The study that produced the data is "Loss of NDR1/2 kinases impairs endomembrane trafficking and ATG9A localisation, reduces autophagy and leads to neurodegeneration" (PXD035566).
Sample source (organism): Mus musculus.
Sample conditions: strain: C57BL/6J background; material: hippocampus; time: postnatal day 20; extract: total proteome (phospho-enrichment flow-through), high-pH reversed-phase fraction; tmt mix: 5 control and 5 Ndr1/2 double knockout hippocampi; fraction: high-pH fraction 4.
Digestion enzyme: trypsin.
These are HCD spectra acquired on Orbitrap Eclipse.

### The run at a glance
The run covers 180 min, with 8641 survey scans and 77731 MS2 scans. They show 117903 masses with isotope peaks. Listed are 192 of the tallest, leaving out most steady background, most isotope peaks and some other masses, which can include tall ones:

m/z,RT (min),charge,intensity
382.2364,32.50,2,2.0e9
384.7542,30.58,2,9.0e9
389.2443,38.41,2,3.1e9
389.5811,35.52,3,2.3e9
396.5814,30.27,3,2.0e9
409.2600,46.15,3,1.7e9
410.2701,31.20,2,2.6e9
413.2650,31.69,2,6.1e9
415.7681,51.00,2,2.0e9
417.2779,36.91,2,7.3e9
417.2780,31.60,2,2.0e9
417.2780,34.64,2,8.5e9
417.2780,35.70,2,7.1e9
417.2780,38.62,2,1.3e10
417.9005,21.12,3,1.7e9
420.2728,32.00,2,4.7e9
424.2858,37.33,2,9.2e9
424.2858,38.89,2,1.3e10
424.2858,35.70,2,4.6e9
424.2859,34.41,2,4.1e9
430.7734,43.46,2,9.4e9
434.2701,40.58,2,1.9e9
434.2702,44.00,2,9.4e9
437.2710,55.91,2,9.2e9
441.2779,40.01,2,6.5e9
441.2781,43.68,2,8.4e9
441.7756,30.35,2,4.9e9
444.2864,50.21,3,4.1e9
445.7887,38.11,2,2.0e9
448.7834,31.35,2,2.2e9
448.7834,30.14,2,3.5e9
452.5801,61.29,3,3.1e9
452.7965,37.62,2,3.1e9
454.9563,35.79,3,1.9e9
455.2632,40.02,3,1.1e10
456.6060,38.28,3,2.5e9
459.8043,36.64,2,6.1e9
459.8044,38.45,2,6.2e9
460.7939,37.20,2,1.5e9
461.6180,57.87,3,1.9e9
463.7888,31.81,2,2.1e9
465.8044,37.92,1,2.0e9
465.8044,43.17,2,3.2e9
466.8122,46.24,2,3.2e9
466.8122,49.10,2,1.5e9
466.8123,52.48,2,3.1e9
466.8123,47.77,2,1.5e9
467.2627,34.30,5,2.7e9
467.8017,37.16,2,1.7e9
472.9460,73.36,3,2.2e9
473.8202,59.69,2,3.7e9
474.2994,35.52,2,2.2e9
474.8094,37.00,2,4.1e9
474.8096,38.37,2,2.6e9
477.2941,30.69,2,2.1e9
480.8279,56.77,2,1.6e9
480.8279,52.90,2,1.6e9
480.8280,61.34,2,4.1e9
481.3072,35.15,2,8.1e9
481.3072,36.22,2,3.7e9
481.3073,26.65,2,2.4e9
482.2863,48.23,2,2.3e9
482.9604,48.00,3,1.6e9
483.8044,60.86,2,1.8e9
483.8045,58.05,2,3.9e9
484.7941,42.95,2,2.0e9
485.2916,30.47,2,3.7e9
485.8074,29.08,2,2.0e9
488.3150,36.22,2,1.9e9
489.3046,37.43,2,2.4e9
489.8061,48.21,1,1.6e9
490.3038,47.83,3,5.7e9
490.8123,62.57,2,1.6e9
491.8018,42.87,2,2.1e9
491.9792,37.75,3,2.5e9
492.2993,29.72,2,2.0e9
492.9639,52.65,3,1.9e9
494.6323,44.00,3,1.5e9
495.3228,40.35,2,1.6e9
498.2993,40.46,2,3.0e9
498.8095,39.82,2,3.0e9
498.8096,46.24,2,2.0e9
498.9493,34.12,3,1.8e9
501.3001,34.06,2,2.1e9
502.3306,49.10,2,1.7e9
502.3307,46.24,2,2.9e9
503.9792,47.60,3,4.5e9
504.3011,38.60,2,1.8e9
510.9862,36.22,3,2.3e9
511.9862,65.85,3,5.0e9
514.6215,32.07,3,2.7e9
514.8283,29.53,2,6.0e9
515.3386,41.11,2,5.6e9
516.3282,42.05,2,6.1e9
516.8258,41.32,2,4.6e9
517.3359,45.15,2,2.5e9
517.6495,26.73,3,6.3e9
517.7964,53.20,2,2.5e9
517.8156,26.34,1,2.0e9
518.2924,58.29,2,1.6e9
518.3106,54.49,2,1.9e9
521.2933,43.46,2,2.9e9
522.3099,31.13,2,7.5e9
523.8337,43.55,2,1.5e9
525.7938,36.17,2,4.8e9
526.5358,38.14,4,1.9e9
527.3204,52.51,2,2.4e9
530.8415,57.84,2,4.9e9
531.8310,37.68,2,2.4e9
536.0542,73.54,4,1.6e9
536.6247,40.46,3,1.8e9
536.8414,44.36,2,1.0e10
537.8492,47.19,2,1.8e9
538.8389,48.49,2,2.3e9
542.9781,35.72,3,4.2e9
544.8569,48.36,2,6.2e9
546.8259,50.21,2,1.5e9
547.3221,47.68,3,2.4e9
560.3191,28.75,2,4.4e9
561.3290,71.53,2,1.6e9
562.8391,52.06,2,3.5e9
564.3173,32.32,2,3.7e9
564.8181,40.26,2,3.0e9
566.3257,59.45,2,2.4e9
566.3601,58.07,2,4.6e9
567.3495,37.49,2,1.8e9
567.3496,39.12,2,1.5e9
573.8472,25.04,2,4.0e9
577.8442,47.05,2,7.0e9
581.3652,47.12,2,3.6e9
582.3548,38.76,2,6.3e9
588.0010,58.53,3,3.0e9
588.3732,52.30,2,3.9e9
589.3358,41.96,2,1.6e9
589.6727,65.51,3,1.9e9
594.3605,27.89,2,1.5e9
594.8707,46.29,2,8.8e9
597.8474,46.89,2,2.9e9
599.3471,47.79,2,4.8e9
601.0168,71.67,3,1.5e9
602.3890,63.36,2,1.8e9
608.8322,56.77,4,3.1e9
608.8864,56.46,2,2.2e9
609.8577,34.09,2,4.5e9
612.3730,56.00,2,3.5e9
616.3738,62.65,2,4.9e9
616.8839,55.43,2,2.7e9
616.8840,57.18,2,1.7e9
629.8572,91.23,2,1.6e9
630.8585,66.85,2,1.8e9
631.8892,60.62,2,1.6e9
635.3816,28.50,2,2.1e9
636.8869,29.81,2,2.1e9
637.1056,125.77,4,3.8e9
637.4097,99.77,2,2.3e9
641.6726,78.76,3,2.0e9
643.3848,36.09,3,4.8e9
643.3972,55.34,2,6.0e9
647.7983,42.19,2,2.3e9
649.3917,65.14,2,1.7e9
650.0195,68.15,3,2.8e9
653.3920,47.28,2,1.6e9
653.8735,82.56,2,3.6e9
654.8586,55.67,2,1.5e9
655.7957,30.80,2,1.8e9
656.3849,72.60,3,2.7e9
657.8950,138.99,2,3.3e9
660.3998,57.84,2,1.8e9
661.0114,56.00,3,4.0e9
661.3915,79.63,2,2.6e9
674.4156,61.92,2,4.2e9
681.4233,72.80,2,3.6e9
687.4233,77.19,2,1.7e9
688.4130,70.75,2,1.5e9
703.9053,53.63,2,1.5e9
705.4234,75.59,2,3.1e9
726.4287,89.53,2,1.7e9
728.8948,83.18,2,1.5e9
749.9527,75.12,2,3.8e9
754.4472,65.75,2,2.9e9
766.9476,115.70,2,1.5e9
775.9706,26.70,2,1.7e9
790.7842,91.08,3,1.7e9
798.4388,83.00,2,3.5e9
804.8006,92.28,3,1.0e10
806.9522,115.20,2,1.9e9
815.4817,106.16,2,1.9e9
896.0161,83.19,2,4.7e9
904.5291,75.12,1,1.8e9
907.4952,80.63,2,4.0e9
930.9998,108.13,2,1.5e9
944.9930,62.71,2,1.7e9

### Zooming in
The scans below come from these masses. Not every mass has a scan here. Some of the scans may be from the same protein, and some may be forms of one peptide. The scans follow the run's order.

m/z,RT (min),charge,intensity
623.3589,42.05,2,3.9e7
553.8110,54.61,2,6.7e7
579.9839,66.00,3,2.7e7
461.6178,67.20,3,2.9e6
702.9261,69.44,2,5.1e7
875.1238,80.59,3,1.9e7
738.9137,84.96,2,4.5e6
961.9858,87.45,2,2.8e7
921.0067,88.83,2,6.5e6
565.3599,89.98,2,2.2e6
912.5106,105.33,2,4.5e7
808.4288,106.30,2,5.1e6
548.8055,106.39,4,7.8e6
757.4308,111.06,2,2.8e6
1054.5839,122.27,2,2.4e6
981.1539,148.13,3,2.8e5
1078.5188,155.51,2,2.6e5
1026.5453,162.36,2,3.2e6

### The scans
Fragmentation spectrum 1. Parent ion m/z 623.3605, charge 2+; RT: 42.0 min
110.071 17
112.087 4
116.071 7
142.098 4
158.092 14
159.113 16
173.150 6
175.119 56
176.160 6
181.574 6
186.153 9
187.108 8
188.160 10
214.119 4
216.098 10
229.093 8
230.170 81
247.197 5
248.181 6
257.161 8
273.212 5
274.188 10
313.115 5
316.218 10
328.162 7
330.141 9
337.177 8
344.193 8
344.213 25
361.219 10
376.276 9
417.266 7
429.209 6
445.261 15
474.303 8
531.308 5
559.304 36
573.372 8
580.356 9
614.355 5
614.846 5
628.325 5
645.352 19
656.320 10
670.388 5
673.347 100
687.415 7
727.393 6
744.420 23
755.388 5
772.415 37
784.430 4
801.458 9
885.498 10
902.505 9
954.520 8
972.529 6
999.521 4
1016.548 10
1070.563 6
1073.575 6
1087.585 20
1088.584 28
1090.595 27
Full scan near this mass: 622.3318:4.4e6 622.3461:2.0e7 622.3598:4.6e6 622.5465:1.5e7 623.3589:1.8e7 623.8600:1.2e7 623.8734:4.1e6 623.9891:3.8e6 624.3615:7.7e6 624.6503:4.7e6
Peaks accounted for: [(175.119, "y(1) +R"), (274.188, "y(2) +V"), (361.219, "y(3) +S"), (474.303, "y(4) +I"), (573.372, "y(5) +V"), (687.415, "y(6) +N"), (801.458, "y(7) +N"), (902.505, "y(8) +T"), (344.213, "b(1) +(+229.16)-N"), (445.261, "b(2) +T"), (559.304, "b(3) +N"), (673.347, "b(4) +N"), (772.415, "b(5) +V"), (885.498, "b(6) +I"), (972.529, "b(7) +S"), (158.092, "y(1)-NH3"), (257.161, "y(2)-NH3"), (344.193, "y(3)-NH3"), (670.388, "y(6)-NH3"), (784.430, "y(7)-NH3"), (656.320, "b(4)-NH3"), (755.388, "b(5)-NH3"), (954.520, "b(7)-H2O"), (316.218, "a(1)"), (417.266, "a(2)"), (531.308, "a(3)"), (645.352, "a(4)"), (744.420, "a(5)"), (614.355, "prec-H2O²⁺"), (614.846, "prec-NH3²⁺"), (159.113, "SV-CO internal"), (187.108, "SV internal"), (214.119, "NV internal"), (216.098, "TN internal"), (229.093, "NN internal"), (328.162, "NNV internal"), (330.141, "TNN internal"), (429.209, "TNNV internal"), (112.087, "imm(R-NH3)"), (230.170, "tag ion")]
Proposed peptide: (+229.16)-NTNNVISVR (99%)
Protein: Threonine--tRNA ligase 2, cytoplasmic (Tars3, Q8BLY2)

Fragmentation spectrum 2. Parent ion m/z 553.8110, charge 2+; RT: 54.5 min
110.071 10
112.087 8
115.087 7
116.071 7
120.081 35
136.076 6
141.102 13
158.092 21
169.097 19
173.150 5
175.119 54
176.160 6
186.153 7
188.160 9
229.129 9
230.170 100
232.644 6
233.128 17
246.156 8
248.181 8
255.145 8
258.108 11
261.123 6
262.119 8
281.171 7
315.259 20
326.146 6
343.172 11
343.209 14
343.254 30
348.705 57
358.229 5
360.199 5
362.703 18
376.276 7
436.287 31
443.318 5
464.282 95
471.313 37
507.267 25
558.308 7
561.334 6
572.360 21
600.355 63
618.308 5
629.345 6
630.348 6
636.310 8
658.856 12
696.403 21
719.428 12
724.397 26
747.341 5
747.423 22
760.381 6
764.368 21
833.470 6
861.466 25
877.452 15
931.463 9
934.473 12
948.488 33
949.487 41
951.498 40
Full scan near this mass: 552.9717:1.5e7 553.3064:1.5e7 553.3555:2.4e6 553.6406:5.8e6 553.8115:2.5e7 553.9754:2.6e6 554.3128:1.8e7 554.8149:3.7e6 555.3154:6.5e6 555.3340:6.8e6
Peaks accounted for: [(175.119, "y(1) +R"), (246.156, "y(2) +A"), (360.199, "y(3) +N"), (507.267, "y(4) +F"), (636.310, "y(5) +E"), (764.368, "y(6) +Q"), (343.254, "b(1) +(+229.16)-L"), (471.313, "b(2) +Q"), (600.355, "b(3) +E"), (747.423, "b(4) +F"), (861.466, "b(5) +N"), (158.092, "y(1)-NH3"), (229.129, "y(2)-NH3"), (343.172, "y(3)-NH3"), (747.341, "y(6)-NH3"), (315.259, "a(1)"), (443.318, "a(2)"), (572.360, "a(3)"), (719.428, "a(4)"), (833.470, "a(5)"), (112.087, "imm(R-NH3)"), (120.081, "imm(F)"), (230.170, "tag ion")]
Proposed peptide: (+229.16)-LQEFNAR (99%)
Protein: Calcium/calmodulin-dependent protein kinase type IV (Camk4, P08414)

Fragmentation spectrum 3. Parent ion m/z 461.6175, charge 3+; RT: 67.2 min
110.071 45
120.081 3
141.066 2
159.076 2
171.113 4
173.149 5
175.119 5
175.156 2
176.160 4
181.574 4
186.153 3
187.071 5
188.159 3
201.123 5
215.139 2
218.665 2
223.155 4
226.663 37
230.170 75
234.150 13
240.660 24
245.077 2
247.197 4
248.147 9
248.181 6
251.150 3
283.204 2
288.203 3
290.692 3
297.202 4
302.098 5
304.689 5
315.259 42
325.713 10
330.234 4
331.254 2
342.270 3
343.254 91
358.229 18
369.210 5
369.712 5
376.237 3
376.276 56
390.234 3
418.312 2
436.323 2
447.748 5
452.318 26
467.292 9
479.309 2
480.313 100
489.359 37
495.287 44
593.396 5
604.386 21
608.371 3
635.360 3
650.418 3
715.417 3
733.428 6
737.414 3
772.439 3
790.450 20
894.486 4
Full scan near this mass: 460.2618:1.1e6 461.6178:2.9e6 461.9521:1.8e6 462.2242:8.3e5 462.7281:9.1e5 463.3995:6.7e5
Peaks accounted for: [(376.276, "y(1) +K(+229.16)"), (489.359, "y(2) +L"), (604.386, "y(3) +D"), (733.428, "y(4) +E"), (790.450, "y(5) +G"), (343.254, "b(1) +(+229.16)-I"), (480.313, "b(2) +H"), (240.660, "b(2)²⁺"), (593.396, "b(3) +L"), (297.202, "b(3)²⁺"), (650.418, "b(4) +G"), (325.713, "b(4)²⁺"), (390.234, "b(5)²⁺ +E"), (894.486, "b(6) +D"), (447.748, "b(6)²⁺"), (715.417, "y(4)-H2O"), (772.439, "y(5)-H2O"), (495.287, "b(7)-H2O²⁺"), (315.259, "a(1)"), (452.318, "a(2)"), (159.076, "GE-CO internal"), (171.113, "LG internal"), (187.071, "GE internal"), (223.155, "HL-CO internal"), (245.077, "ED internal"), (251.150, "HL internal"), (302.098, "GED internal"), (110.071, "imm(H)"), (230.170, "tag ion")]
Proposed peptide: (+229.16)-IHLGEDLK(+229.16) (99%)
Protein: Mitochondrial ubiquitin ligase activator of NFKB 1 (Mul1, Q8VCM5)

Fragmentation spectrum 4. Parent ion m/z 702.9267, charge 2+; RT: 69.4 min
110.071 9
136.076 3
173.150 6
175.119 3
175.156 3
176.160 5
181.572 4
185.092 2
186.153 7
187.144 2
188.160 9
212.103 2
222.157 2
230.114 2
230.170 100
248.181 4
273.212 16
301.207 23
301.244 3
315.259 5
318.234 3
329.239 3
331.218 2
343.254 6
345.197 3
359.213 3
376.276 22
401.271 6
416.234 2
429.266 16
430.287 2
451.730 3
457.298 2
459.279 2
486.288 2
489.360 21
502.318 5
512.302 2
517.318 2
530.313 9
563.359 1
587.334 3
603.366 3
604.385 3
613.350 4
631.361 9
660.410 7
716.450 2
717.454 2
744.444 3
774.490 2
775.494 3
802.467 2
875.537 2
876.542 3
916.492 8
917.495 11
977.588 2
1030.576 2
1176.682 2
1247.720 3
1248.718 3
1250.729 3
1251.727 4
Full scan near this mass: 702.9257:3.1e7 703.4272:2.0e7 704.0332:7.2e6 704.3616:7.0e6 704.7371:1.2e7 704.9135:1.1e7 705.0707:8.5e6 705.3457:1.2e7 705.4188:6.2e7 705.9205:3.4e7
Peaks accounted for: [(376.276, "y(1) +K(+229.16)"), (489.360, "y(2) +L"), (604.385, "y(3) +D"), (774.490, "y(5) +LG"), (875.537, "y(6) +T"), (301.207, "b(1) +(+229.16)-A"), (429.266, "b(2) +Q"), (530.313, "b(3) +T"), (631.361, "b(4) +T"), (744.444, "b(5) +L"), (916.492, "b(7) +GD"), (512.302, "b(3)-H2O"), (613.350, "b(4)-H2O"), (273.212, "a(1)"), (401.271, "a(2)"), (502.318, "a(3)"), (603.366, "a(4)"), (716.450, "a(5)"), (230.170, "tag ion")]
Proposed peptide: (+229.16)-AQTTLGDLK(+229.16) (99%)
Protein: Complexin-3 (Cplx3, Q8R1B5)

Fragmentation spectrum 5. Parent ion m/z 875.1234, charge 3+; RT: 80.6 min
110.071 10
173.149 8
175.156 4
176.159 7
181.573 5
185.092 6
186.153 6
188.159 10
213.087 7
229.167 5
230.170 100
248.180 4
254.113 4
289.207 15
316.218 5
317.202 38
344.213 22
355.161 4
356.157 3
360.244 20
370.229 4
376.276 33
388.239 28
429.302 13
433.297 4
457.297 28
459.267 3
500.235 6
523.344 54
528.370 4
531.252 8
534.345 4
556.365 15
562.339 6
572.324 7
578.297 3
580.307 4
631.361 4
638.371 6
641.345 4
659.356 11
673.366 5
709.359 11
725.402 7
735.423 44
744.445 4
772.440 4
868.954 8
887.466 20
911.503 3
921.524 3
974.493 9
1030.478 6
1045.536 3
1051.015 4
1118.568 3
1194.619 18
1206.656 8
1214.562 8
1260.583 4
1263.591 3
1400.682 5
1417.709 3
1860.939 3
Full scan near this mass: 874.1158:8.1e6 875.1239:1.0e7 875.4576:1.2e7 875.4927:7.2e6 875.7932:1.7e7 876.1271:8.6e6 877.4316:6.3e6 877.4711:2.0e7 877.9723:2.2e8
Peaks accounted for: [(376.276, "y(1) +K(+229.16)"), (523.344, "y(2) +F"), (638.371, "y(3) +D"), (735.423, "y(4) +P"), (921.524, "y(6) +SV"), (1206.656, "y(9) +PST"), (868.954, "y(14)²⁺"), (1118.568, "y(19)²⁺"), (317.202, "b(1) +(+229.16)-S"), (388.239, "b(2) +A"), (572.324, "b(4) +PS"), (659.356, "b(5) +S"), (772.440, "b(6) +L"), (887.466, "b(7) +D"), (974.493, "b(8) +S"), (1045.536, "b(9) +A"), (1417.709, "b(12) +TRD"), (709.359, "b(12)²⁺"), (1051.015, "b(19)²⁺"), (370.229, "b(2)-H2O"), (641.345, "b(5)-H2O"), (1400.682, "b(12)-NH3"), (289.207, "a(1)"), (360.244, "a(2)"), (457.297, "a(3)"), (631.361, "a(5)"), (744.445, "a(6)"), (185.092, "PS internal"), (213.087, "DP internal"), (500.235, "PSSLD internal"), (230.170, "tag ion")]
Proposed peptide: (+229.16)-SAPSSLDSATRDPSTSVPDFK(+229.16) (99%)
Protein: Serine/threonine-protein phosphatase 6 regulatory subunit 1 (Ppp6r1, Q7TSI3)
Apparently also in the isolation window: (+229.16)-NLVPGESVYGEK(+229.16), 2+, precursor 875.49. Ions: b(3) 556.365, y(3) 562.339, y(4) 725.402, y(6) 911.503, y(9) 1194.619

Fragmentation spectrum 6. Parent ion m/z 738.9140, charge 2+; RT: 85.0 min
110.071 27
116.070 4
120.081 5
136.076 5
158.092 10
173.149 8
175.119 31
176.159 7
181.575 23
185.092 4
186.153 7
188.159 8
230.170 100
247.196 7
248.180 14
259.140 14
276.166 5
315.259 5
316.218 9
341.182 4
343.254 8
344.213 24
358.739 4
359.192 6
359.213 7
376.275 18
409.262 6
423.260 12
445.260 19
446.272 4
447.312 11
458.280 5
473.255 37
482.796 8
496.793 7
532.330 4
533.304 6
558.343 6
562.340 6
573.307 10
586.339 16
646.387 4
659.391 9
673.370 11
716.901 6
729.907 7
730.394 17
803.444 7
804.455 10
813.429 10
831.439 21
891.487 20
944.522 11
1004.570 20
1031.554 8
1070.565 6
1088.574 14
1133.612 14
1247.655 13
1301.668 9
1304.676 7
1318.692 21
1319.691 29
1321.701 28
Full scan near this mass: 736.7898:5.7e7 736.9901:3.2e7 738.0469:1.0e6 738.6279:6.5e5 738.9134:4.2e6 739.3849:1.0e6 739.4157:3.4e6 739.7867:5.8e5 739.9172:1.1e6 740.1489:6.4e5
Peaks accounted for: [(175.119, "y(1) +R"), (276.166, "y(2) +T"), (446.272, "y(4) +GL"), (533.304, "y(5) +S"), (646.387, "y(6) +L"), (804.455, "y(8) +GT"), (891.487, "y(9) +S"), (1004.570, "y(10) +L"), (1133.612, "y(11) +E"), (344.213, "b(1) +(+229.16)-N"), (473.255, "b(2) +E"), (586.339, "b(3) +L"), (673.370, "b(4) +S"), (730.394, "b(5) +G"), (831.439, "b(6) +T"), (944.522, "b(7) +L"), (1031.554, "b(8) +S"), (1088.574, "b(9) +G"), (158.092, "y(1)-NH3"), (259.140, "y(2)-NH3"), (813.429, "b(6)-H2O"), (1070.565, "b(9)-H2O"), (316.218, "a(1)"), (445.260, "a(2)"), (558.343, "a(3)"), (803.444, "a(6)"), (729.907, "prec-H2O²⁺"), (359.192, "LSGT internal"), (230.170, "tag ion")]
Proposed peptide: (+229.16)-NELSGTLSGLTR (99%)
Protein: Threonine--tRNA ligase 2, cytoplasmic (Tars3, Q8BLY2)

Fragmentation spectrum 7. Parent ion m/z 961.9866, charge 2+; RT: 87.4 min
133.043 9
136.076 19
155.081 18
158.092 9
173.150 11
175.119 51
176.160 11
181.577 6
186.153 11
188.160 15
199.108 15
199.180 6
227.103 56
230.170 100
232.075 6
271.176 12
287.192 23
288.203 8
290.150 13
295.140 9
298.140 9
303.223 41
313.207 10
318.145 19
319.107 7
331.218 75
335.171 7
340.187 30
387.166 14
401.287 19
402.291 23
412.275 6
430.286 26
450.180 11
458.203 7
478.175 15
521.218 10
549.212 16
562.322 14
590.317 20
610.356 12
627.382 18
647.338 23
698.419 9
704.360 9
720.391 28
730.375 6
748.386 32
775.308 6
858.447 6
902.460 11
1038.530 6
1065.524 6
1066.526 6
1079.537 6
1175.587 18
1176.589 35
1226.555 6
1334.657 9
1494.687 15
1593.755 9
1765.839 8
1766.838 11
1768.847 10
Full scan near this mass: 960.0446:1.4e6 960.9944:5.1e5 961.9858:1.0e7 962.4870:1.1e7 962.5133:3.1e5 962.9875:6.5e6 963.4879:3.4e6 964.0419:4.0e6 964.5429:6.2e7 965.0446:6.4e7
Peaks accounted for: [(175.119, "y(1) +R"), (288.203, "y(2) +L"), (401.287, "y(3) +I"), (627.382, "y(5) +PE"), (698.419, "y(6) +A"), (858.447, "y(7) +C(+57.02)"), (1175.587, "y(10) +PGY"), (331.218, "b(1) +(+229.16)-T"), (430.286, "b(2) +V"), (590.317, "b(3) +C(+57.02)"), (647.338, "b(4) +G"), (748.386, "b(5) +T"), (902.460, "b(7) +PG"), (1065.524, "b(8) +Y"), (158.092, "y(1)-NH3"), (271.176, "y(2)-NH3"), (610.356, "y(5)-NH3"), (412.275, "b(2)-H2O"), (730.375, "b(5)-H2O"), (303.223, "a(1)"), (402.291, "a(2)"), (562.322, "a(3)"), (720.391, "a(5)"), (155.081, "PG internal"), (199.108, "TP internal"), (227.103, "PE internal"), (232.075, "C(+57.02)A internal"), (298.140, "APE internal"), (318.145, "PGY internal"), (319.107, "C(+57.02)GT internal"), (340.187, "PEI internal"), (478.175, "PGYC(+57.02) internal"), (549.212, "PGYC(+57.02)A internal"), (133.043, "imm(C(cam))"), (136.076, "imm(Y)"), (230.170, "tag ion"), (1066.526, "b(8) iso1")]
Proposed peptide: (+229.16)-TVC(+57.02)GTPGYC(+57.02)APEILR (99%)
Protein: Calcium/calmodulin-dependent protein kinase type IV (Camk4, P08414)

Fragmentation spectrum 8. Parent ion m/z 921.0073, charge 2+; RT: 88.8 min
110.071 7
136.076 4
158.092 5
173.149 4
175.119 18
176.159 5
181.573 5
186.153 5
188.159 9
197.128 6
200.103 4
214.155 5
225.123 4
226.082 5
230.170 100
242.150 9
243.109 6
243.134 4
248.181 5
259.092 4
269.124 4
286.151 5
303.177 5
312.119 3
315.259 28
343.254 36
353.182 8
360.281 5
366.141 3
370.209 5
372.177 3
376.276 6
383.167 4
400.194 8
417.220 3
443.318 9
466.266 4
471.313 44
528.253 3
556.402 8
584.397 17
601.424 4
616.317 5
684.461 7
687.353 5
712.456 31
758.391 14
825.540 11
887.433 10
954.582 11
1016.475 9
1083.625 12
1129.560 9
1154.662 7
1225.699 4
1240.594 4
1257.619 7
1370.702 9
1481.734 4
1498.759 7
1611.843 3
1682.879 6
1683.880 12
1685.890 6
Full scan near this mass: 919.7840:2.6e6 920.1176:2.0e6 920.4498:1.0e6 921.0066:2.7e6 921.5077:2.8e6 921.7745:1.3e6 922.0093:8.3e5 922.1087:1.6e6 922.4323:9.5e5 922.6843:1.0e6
Peaks accounted for: [(175.119, "y(1) +R"), (303.177, "y(2) +Q"), (417.220, "y(3) +N"), (616.317, "y(5) +AQ"), (687.353, "y(6) +A"), (758.391, "y(7) +A"), (887.433, "y(8) +E"), (1016.475, "y(9) +E"), (1129.560, "y(10) +L"), (1257.619, "y(11) +Q"), (1370.702, "y(12) +L"), (1498.759, "y(13) +Q"), (343.254, "b(1) +(+229.16)-L"), (471.313, "b(2) +Q"), (584.397, "b(3) +L"), (712.456, "b(4) +Q"), (825.540, "b(5) +L"), (954.582, "b(6) +E"), (1083.625, "b(7) +E"), (1154.662, "b(8) +A"), (1225.699, "b(9) +A"), (158.092, "y(1)-NH3"), (286.151, "y(2)-NH3"), (400.194, "y(3)-NH3"), (528.253, "y(4)-NH3"), (1240.594, "y(11)-NH3"), (1481.734, "y(13)-NH3"), (315.259, "a(1)"), (443.318, "a(2)"), (556.402, "a(3)"), (684.461, "a(4)"), (200.103, "AQ internal"), (214.155, "QL-CO internal"), (225.123, "LE-H2O internal"), (242.150, "QL internal"), (243.109, "QN internal"), (243.134, "LE internal"), (259.092, "EE internal"), (370.209, "QLQ internal"), (372.177, "LEE internal"), (230.170, "tag ion")]
Proposed peptide: (+229.16)-LQLQLEEAAAQNQR (99%)
Protein: RUN domain-containing protein 3A (Rundc3a, O08576)

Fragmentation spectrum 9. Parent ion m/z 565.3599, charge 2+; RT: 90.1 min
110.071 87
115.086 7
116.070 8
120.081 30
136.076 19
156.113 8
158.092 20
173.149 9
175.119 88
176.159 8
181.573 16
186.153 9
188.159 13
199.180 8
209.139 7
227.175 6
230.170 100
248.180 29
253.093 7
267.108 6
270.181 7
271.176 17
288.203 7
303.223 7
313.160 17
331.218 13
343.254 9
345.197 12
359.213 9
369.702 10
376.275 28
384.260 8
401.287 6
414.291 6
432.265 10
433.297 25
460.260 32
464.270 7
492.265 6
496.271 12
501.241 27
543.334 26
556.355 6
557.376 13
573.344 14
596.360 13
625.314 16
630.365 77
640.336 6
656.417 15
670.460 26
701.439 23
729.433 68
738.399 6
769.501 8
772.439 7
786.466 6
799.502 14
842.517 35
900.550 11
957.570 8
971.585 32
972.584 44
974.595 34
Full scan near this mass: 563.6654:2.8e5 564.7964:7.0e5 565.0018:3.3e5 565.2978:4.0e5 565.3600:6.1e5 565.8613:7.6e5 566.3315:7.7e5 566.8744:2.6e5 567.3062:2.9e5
Peaks accounted for: [(175.119, "y(1) +R"), (288.203, "y(2) +L"), (401.287, "y(3) +L"), (557.376, "y(5) +GV"), (670.460, "y(6) +I"), (799.502, "y(7) +E"), (331.218, "b(1) +(+229.16)-T"), (460.260, "b(2) +E"), (573.344, "b(3) +I"), (630.365, "b(4) +G"), (729.433, "b(5) +V"), (842.517, "b(6) +L"), (158.092, "y(1)-NH3"), (271.176, "y(2)-NH3"), (384.260, "y(3)-NH3"), (303.223, "a(1)"), (432.265, "a(2)"), (701.439, "a(5)"), (556.355, "prec-H2O²⁺"), (270.181, "IGV internal"), (230.170, "tag ion")]
Proposed peptide: (+229.16)-TEIGVLLR (99%)
Protein: Calcium/calmodulin-dependent protein kinase type IV (Camk4, P08414)
Apparently also in the isolation window: (+229.16)-LAELLLEHDAHPNAAGK(+229.16), 4+, precursor 565.07. Ions: y(1) 376.275, b(2) 414.291, y(2) 433.297, b(3) 543.334, b(4) 656.417, b(5) 769.501, y(6) 786.466

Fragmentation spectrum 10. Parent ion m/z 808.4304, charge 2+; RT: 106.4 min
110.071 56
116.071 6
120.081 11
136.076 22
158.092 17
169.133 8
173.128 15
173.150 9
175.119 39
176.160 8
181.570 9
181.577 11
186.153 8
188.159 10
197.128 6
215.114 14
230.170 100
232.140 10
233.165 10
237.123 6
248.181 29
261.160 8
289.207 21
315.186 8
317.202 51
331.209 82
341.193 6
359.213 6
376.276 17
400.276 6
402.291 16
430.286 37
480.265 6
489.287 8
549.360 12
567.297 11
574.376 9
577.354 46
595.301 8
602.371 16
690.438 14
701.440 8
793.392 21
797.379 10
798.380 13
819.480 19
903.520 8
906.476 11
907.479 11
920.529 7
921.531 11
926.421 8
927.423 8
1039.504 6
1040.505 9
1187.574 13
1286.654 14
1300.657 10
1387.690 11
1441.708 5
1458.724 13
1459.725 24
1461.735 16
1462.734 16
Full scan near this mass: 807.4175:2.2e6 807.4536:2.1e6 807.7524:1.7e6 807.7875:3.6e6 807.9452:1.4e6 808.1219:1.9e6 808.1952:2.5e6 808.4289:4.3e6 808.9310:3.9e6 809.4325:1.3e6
Peaks accounted for: [(175.119, "y(1) +R"), (232.140, "y(2) +G"), (331.209, "y(3) +V"), (797.379, "y(7)"), (926.421, "y(8) +E"), (1039.504, "y(9) +I"), (317.202, "b(1) +(+229.16)-S"), (430.286, "b(2) +L"), (577.354, "b(3) +F"), (690.438, "b(4) +I"), (819.480, "b(5) +E"), (920.529, "b(6) +T"), (158.092, "y(1)-NH3"), (215.114, "y(2)-NH3"), (289.207, "a(1)"), (402.291, "a(2)"), (549.360, "a(3)"), (233.165, "LF-CO internal"), (261.160, "LF internal"), (120.081, "imm(F)"), (136.076, "imm(Y)"), (230.170, "tag ion"), (927.423, "y(8) iso1")]
Proposed peptide: (+229.16)-SLFIETYSDVGR (99%)
Protein: F-box only protein 3 (Fbxo3, Q9DC63)

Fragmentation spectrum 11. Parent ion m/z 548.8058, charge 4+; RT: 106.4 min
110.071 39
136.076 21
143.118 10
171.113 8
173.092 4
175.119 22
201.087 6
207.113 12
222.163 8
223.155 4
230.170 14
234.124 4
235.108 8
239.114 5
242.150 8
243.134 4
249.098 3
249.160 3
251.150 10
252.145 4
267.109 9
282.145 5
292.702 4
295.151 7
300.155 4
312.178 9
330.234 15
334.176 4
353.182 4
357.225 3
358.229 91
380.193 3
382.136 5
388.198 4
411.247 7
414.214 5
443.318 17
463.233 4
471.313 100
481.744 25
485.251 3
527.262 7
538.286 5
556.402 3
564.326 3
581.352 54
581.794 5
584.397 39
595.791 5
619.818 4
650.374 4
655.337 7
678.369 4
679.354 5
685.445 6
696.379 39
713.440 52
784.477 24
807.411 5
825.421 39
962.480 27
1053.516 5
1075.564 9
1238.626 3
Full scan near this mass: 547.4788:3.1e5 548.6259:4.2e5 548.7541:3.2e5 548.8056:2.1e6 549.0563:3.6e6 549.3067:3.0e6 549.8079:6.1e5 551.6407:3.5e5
Peaks accounted for: [(175.119, "y(1) +R"), (312.178, "y(2) +H"), (411.247, "y(3) +V"), (581.352, "y(5) +GI"), (696.379, "y(6) +N(+0.98)"), (825.421, "y(7) +E"), (962.480, "y(8) +H"), (481.744, "y(8)²⁺"), (1075.564, "y(9) +L"), (538.286, "y(9)²⁺"), (1238.626, "y(10) +Y"), (619.818, "y(10)²⁺"), (655.337, "y(11)²⁺ +A"), (358.229, "b(1) +(+229.16)-Q"), (471.313, "b(2) +I"), (584.397, "b(3) +L"), (713.440, "b(4) +E"), (784.477, "b(5) +A"), (295.151, "y(2)-NH3"), (564.326, "y(5)-NH3"), (679.354, "y(6)-NH3"), (807.411, "y(7)-H2O"), (330.234, "a(1)"), (443.318, "a(2)"), (556.402, "a(3)"), (685.445, "a(4)"), (143.118, "AV-CO internal"), (171.113, "AV internal"), (173.092, "EA-CO internal"), (201.087, "EA internal"), (207.113, "AY-CO internal"), (223.155, "LH-CO internal"), (235.108, "AY internal"), (239.114, "HE-CO internal"), (242.150, "AVA internal"), (243.134, "LE internal"), (249.098, "HE-H2O internal"), (251.150, "LH internal"), (267.109, "HE internal"), (282.145, "EAV-H2O internal"), (300.155, "EAV internal"), (334.176, "VAY internal"), (380.193, "LHE internal"), (382.136, "HEN(+0.98) internal"), (414.214, "YLH internal"), (485.251, "AYLH internal"), (110.071, "imm(H)"), (136.076, "imm(Y)"), (230.170, "tag ion")]
Proposed peptide: (+229.16)-QILEAVAYLHEN(+0.98)GIVHR (99%)
Protein: Calcium/calmodulin-dependent protein kinase type IV (Camk4, P08414)

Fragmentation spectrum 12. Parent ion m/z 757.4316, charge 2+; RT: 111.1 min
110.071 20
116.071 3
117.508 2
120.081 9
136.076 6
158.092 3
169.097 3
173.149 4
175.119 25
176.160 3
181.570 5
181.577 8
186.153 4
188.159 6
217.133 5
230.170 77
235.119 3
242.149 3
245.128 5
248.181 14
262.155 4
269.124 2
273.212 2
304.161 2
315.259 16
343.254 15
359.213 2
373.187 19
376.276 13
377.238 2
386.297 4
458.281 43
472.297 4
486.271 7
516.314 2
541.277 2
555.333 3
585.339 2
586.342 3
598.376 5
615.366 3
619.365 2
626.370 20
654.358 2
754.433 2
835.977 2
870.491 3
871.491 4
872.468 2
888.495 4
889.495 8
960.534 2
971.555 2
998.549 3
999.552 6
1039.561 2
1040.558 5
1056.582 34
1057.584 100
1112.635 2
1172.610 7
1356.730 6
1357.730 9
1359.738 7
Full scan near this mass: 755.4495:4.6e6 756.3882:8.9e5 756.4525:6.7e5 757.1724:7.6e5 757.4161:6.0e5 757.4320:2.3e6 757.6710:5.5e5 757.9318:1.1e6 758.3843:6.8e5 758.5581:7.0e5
Peaks accounted for: [(175.119, "y(1) +R"), (304.161, "y(2) +E"), (516.314, "y(4) +LV"), (888.495, "y(7) +PFQ"), (1056.582, "y(9) +PA"), (343.254, "b(1) +(+229.16)-I"), (458.281, "b(2) +D"), (555.333, "b(3) +P"), (626.370, "b(4) +A"), (870.491, "b(6) +PF"), (998.549, "b(7) +Q"), (158.092, "y(1)-NH3"), (1039.561, "y(9)-NH3"), (315.259, "a(1)"), (598.376, "a(4)"), (373.187, "PFQ internal"), (486.271, "PFQL internal"), (541.277, "PAPFQ internal"), (585.339, "PFQLV internal"), (654.358, "PAPFQL internal"), (120.081, "imm(F)"), (230.170, "tag ion"), (871.491, "b(6) iso1")]
Proposed peptide: (+229.16)-IDPAPFQLVER (99%)
Protein: Chloride channel protein 2 (Clcn2, Q9R0A1)

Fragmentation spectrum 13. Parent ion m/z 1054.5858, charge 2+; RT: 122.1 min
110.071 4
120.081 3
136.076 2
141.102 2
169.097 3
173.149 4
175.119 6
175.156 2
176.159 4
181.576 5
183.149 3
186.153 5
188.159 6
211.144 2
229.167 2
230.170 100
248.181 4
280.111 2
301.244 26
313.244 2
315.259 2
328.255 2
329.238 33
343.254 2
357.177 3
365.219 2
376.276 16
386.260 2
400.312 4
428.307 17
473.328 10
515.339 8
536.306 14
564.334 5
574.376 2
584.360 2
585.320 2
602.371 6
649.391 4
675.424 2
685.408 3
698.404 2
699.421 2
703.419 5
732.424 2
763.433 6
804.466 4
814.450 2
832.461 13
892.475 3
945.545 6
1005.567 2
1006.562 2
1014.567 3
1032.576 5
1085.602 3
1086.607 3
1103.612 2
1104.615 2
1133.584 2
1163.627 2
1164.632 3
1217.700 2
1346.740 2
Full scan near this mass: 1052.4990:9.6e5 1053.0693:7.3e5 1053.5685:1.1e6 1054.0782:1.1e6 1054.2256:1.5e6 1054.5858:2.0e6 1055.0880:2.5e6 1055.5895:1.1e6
Peaks accounted for: [(376.276, "y(1) +K(+229.16)"), (536.306, "y(2) +C(+57.02)"), (649.391, "y(3) +I"), (763.433, "y(4) +N"), (892.475, "y(5) +E"), (1005.567, "y(6) +L"), (1163.627, "y(8) +SA"), (329.238, "b(1) +(+229.16)-V"), (428.307, "b(2) +V"), (515.339, "b(3) +S"), (602.371, "b(4) +S"), (703.419, "b(5) +T"), (832.461, "b(6) +E"), (945.545, "b(7) +L"), (1032.576, "b(8) +S"), (1103.612, "b(9) +A"), (584.360, "b(4)-H2O"), (685.408, "b(5)-H2O"), (814.450, "b(6)-H2O"), (1014.567, "b(8)-H2O"), (1085.602, "b(9)-H2O"), (301.244, "a(1)"), (400.312, "a(2)"), (574.376, "a(4)"), (675.424, "a(5)"), (804.466, "a(6)"), (357.177, "LEN internal"), (230.170, "tag ion"), (1006.562, "y(6) iso1"), (1086.607, "b(9)-H2O iso1"), (1104.615, "b(9) iso1"), (1164.632, "y(8) iso1")]
Proposed peptide: (+229.16)-VVSSTELSALENIC(+57.02)K(+229.16) (99%)
Protein: Threonine--tRNA ligase 2, cytoplasmic (Tars3, Q8BLY2)

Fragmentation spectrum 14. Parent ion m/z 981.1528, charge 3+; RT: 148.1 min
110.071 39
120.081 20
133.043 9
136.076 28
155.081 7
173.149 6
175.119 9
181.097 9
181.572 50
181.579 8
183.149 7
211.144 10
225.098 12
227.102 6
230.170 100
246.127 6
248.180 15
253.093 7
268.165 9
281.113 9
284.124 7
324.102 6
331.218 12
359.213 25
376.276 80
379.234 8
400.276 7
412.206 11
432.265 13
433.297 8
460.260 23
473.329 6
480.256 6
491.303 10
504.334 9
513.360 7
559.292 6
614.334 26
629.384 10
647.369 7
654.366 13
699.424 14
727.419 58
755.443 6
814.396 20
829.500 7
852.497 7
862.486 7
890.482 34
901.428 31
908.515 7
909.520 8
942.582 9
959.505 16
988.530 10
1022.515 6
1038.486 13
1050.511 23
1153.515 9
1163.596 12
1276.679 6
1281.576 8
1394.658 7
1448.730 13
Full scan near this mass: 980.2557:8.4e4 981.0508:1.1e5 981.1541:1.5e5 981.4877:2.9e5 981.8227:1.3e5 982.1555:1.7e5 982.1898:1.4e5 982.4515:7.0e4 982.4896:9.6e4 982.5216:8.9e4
Peaks accounted for: [(376.276, "y(1) +K(+229.16)"), (491.303, "y(2) +D"), (654.366, "y(3) +Y"), (814.396, "y(4) +C(+57.02)"), (901.428, "y(5) +S"), (1038.486, "y(6) +H"), (1153.515, "y(7) +D"), (1281.576, "y(8) +Q"), (1394.658, "y(9) +L"), (359.213, "b(1) +(+229.16)-E"), (460.260, "b(2) +T"), (614.334, "b(4) +PG"), (727.419, "b(5) +L"), (890.482, "b(6) +Y"), (1050.511, "b(7) +C(+57.02)"), (1163.596, "b(8) +L"), (1276.679, "b(9) +L"), (1448.730, "b(11) +GD"), (331.218, "a(1)"), (432.265, "a(2)"), (699.424, "a(5)"), (862.486, "a(6)"), (1022.515, "a(7)"), (155.081, "PG internal"), (225.098, "HS internal"), (253.093, "DH internal"), (268.165, "PGL internal"), (324.102, "YC(+57.02) internal"), (110.071, "imm(H)"), (133.043, "imm(C(cam))"), (136.076, "imm(Y)"), (230.170, "tag ion")]
Proposed peptide: (+229.16)-ETPGLYC(+57.02)LLGDVLQDHSC(+57.02)YDK(+229.16) (99%)
Protein: Tetratricopeptide repeat protein 27 (Ttc27, Q8CD92)

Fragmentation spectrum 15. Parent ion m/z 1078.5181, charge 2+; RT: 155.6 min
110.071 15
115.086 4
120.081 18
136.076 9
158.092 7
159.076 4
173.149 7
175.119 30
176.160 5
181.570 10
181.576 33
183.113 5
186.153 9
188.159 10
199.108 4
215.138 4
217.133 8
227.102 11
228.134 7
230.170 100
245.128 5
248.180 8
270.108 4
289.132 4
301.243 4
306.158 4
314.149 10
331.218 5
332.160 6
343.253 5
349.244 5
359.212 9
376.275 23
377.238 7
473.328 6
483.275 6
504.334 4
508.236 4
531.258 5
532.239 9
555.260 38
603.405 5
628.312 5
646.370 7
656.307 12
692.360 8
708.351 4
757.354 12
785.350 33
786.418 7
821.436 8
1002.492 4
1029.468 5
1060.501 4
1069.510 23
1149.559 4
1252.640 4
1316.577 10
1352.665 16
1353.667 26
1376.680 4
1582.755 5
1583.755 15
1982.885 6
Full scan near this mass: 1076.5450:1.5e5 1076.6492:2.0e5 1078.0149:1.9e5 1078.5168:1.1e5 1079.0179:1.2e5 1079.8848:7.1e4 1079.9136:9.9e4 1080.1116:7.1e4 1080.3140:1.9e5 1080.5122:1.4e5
Peaks accounted for: none made
Proposed peptide: not identified

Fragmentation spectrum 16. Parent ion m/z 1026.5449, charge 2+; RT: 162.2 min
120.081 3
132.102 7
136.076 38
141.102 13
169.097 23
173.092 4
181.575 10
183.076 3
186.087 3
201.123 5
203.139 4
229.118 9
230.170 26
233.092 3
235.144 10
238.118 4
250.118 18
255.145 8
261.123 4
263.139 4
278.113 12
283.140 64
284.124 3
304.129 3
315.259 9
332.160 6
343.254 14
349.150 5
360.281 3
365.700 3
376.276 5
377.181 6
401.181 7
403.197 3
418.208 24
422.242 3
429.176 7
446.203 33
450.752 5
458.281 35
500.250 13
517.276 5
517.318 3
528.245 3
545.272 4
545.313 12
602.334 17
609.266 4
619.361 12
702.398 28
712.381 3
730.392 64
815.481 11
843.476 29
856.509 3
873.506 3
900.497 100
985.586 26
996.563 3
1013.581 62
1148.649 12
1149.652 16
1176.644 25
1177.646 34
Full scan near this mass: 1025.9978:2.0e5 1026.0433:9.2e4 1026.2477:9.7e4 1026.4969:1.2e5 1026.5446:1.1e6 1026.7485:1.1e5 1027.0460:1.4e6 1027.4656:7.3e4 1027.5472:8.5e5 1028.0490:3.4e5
Peaks accounted for: [(132.102, "y(1) +I"), (203.139, "y(2) +A"), (343.254, "b(1) +(+229.16)-L"), (458.281, "b(2) +D"), (545.313, "b(3) +S"), (602.334, "b(4) +G"), (730.392, "b(5) +Q"), (843.476, "b(6) +L"), (900.497, "b(7) +G"), (1013.581, "b(8) +L"), (1176.644, "b(9) +Y"), (712.381, "b(5)-H2O"), (996.563, "b(8)-NH3"), (315.259, "a(1)"), (517.318, "a(3)"), (702.398, "a(5)"), (815.481, "a(6)"), (985.586, "a(8)"), (1148.649, "a(9)"), (141.102, "PA-CO internal"), (169.097, "PA internal"), (186.087, "GQ internal"), (201.123, "VE-CO internal"), (229.118, "VE internal"), (235.144, "YV-CO internal"), (250.118, "NY-CO internal"), (261.123, "YP internal"), (263.139, "YV internal"), (278.113, "NY internal"), (283.140, "PAN internal"), (332.160, "YPA internal"), (349.150, "ANY internal"), (377.181, "NYV internal"), (446.203, "YPAN internal"), (545.272, "PANYV internal"), (136.076, "imm(Y)"), (230.170, "tag ion"), (1149.652, "a(9) iso1"), (1177.646, "b(9) iso1")]
Proposed peptide: (+229.16)-LDSGQLGLYPANYVEAI (99%)
Protein: Protein kinase C and casein kinase substrate in neurons protein 1 (Pacsin1, Q61644)

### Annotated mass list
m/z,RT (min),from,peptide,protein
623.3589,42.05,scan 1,(+229.16)-NTNNVISVR,Tars3
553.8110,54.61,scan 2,(+229.16)-LQEFNAR,Camk4
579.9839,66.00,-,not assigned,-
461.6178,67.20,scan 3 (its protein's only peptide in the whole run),(+229.16)-IHLGEDLK(+229.16),Mul1 (rests on one peptide)
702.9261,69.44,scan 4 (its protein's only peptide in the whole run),(+229.16)-AQTTLGDLK(+229.16),Cplx3 (rests on one peptide)
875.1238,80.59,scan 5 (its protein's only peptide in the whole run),(+229.16)-SAPSSLDSATRDPSTSVPDFK(+229.16),Ppp6r1 (rests on one peptide)
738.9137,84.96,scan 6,(+229.16)-NELSGTLSGLTR,Tars3
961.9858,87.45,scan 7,(+229.16)-TVC(+57.02)GTPGYC(+57.02)APEILR,Camk4
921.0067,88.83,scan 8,(+229.16)-LQLQLEEAAAQNQR,Rundc3a
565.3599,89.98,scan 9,(+229.16)-TEIGVLLR,Camk4
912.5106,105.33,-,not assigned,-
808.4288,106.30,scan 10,(+229.16)-SLFIETYSDVGR,Fbxo3
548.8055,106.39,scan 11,(+229.16)-QILEAVAYLHEN(+0.98)GIVHR,Camk4
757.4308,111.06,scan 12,(+229.16)-IDPAPFQLVER,Clcn2
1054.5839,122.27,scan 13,(+229.16)-VVSSTELSALENIC(+57.02)K(+229.16),Tars3
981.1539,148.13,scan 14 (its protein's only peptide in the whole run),(+229.16)-ETPGLYC(+57.02)LLGDVLQDHSC(+57.02)YDK(+229.16),Ttc27 (rests on one peptide)
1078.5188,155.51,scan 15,not assigned,-
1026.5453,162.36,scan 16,(+229.16)-LDSGQLGLYPANYVEAI,Pacsin1

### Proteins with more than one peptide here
- Scans 1, 6 and 13: 3 peptides of Threonine--tRNA ligase 2, cytoplasmic (Tars3, Q8BLY2). These scans cover residues 145-153, 260-274 and 510-521 of its 790 residues.
- Scans 2, 7, 9 and 11: 4 peptides of Calcium/calmodulin-dependent protein kinase type IV (Camk4, P08414). These scans cover residues 84-91, 143-159, 196-210 and 313-319 of its 469 residues.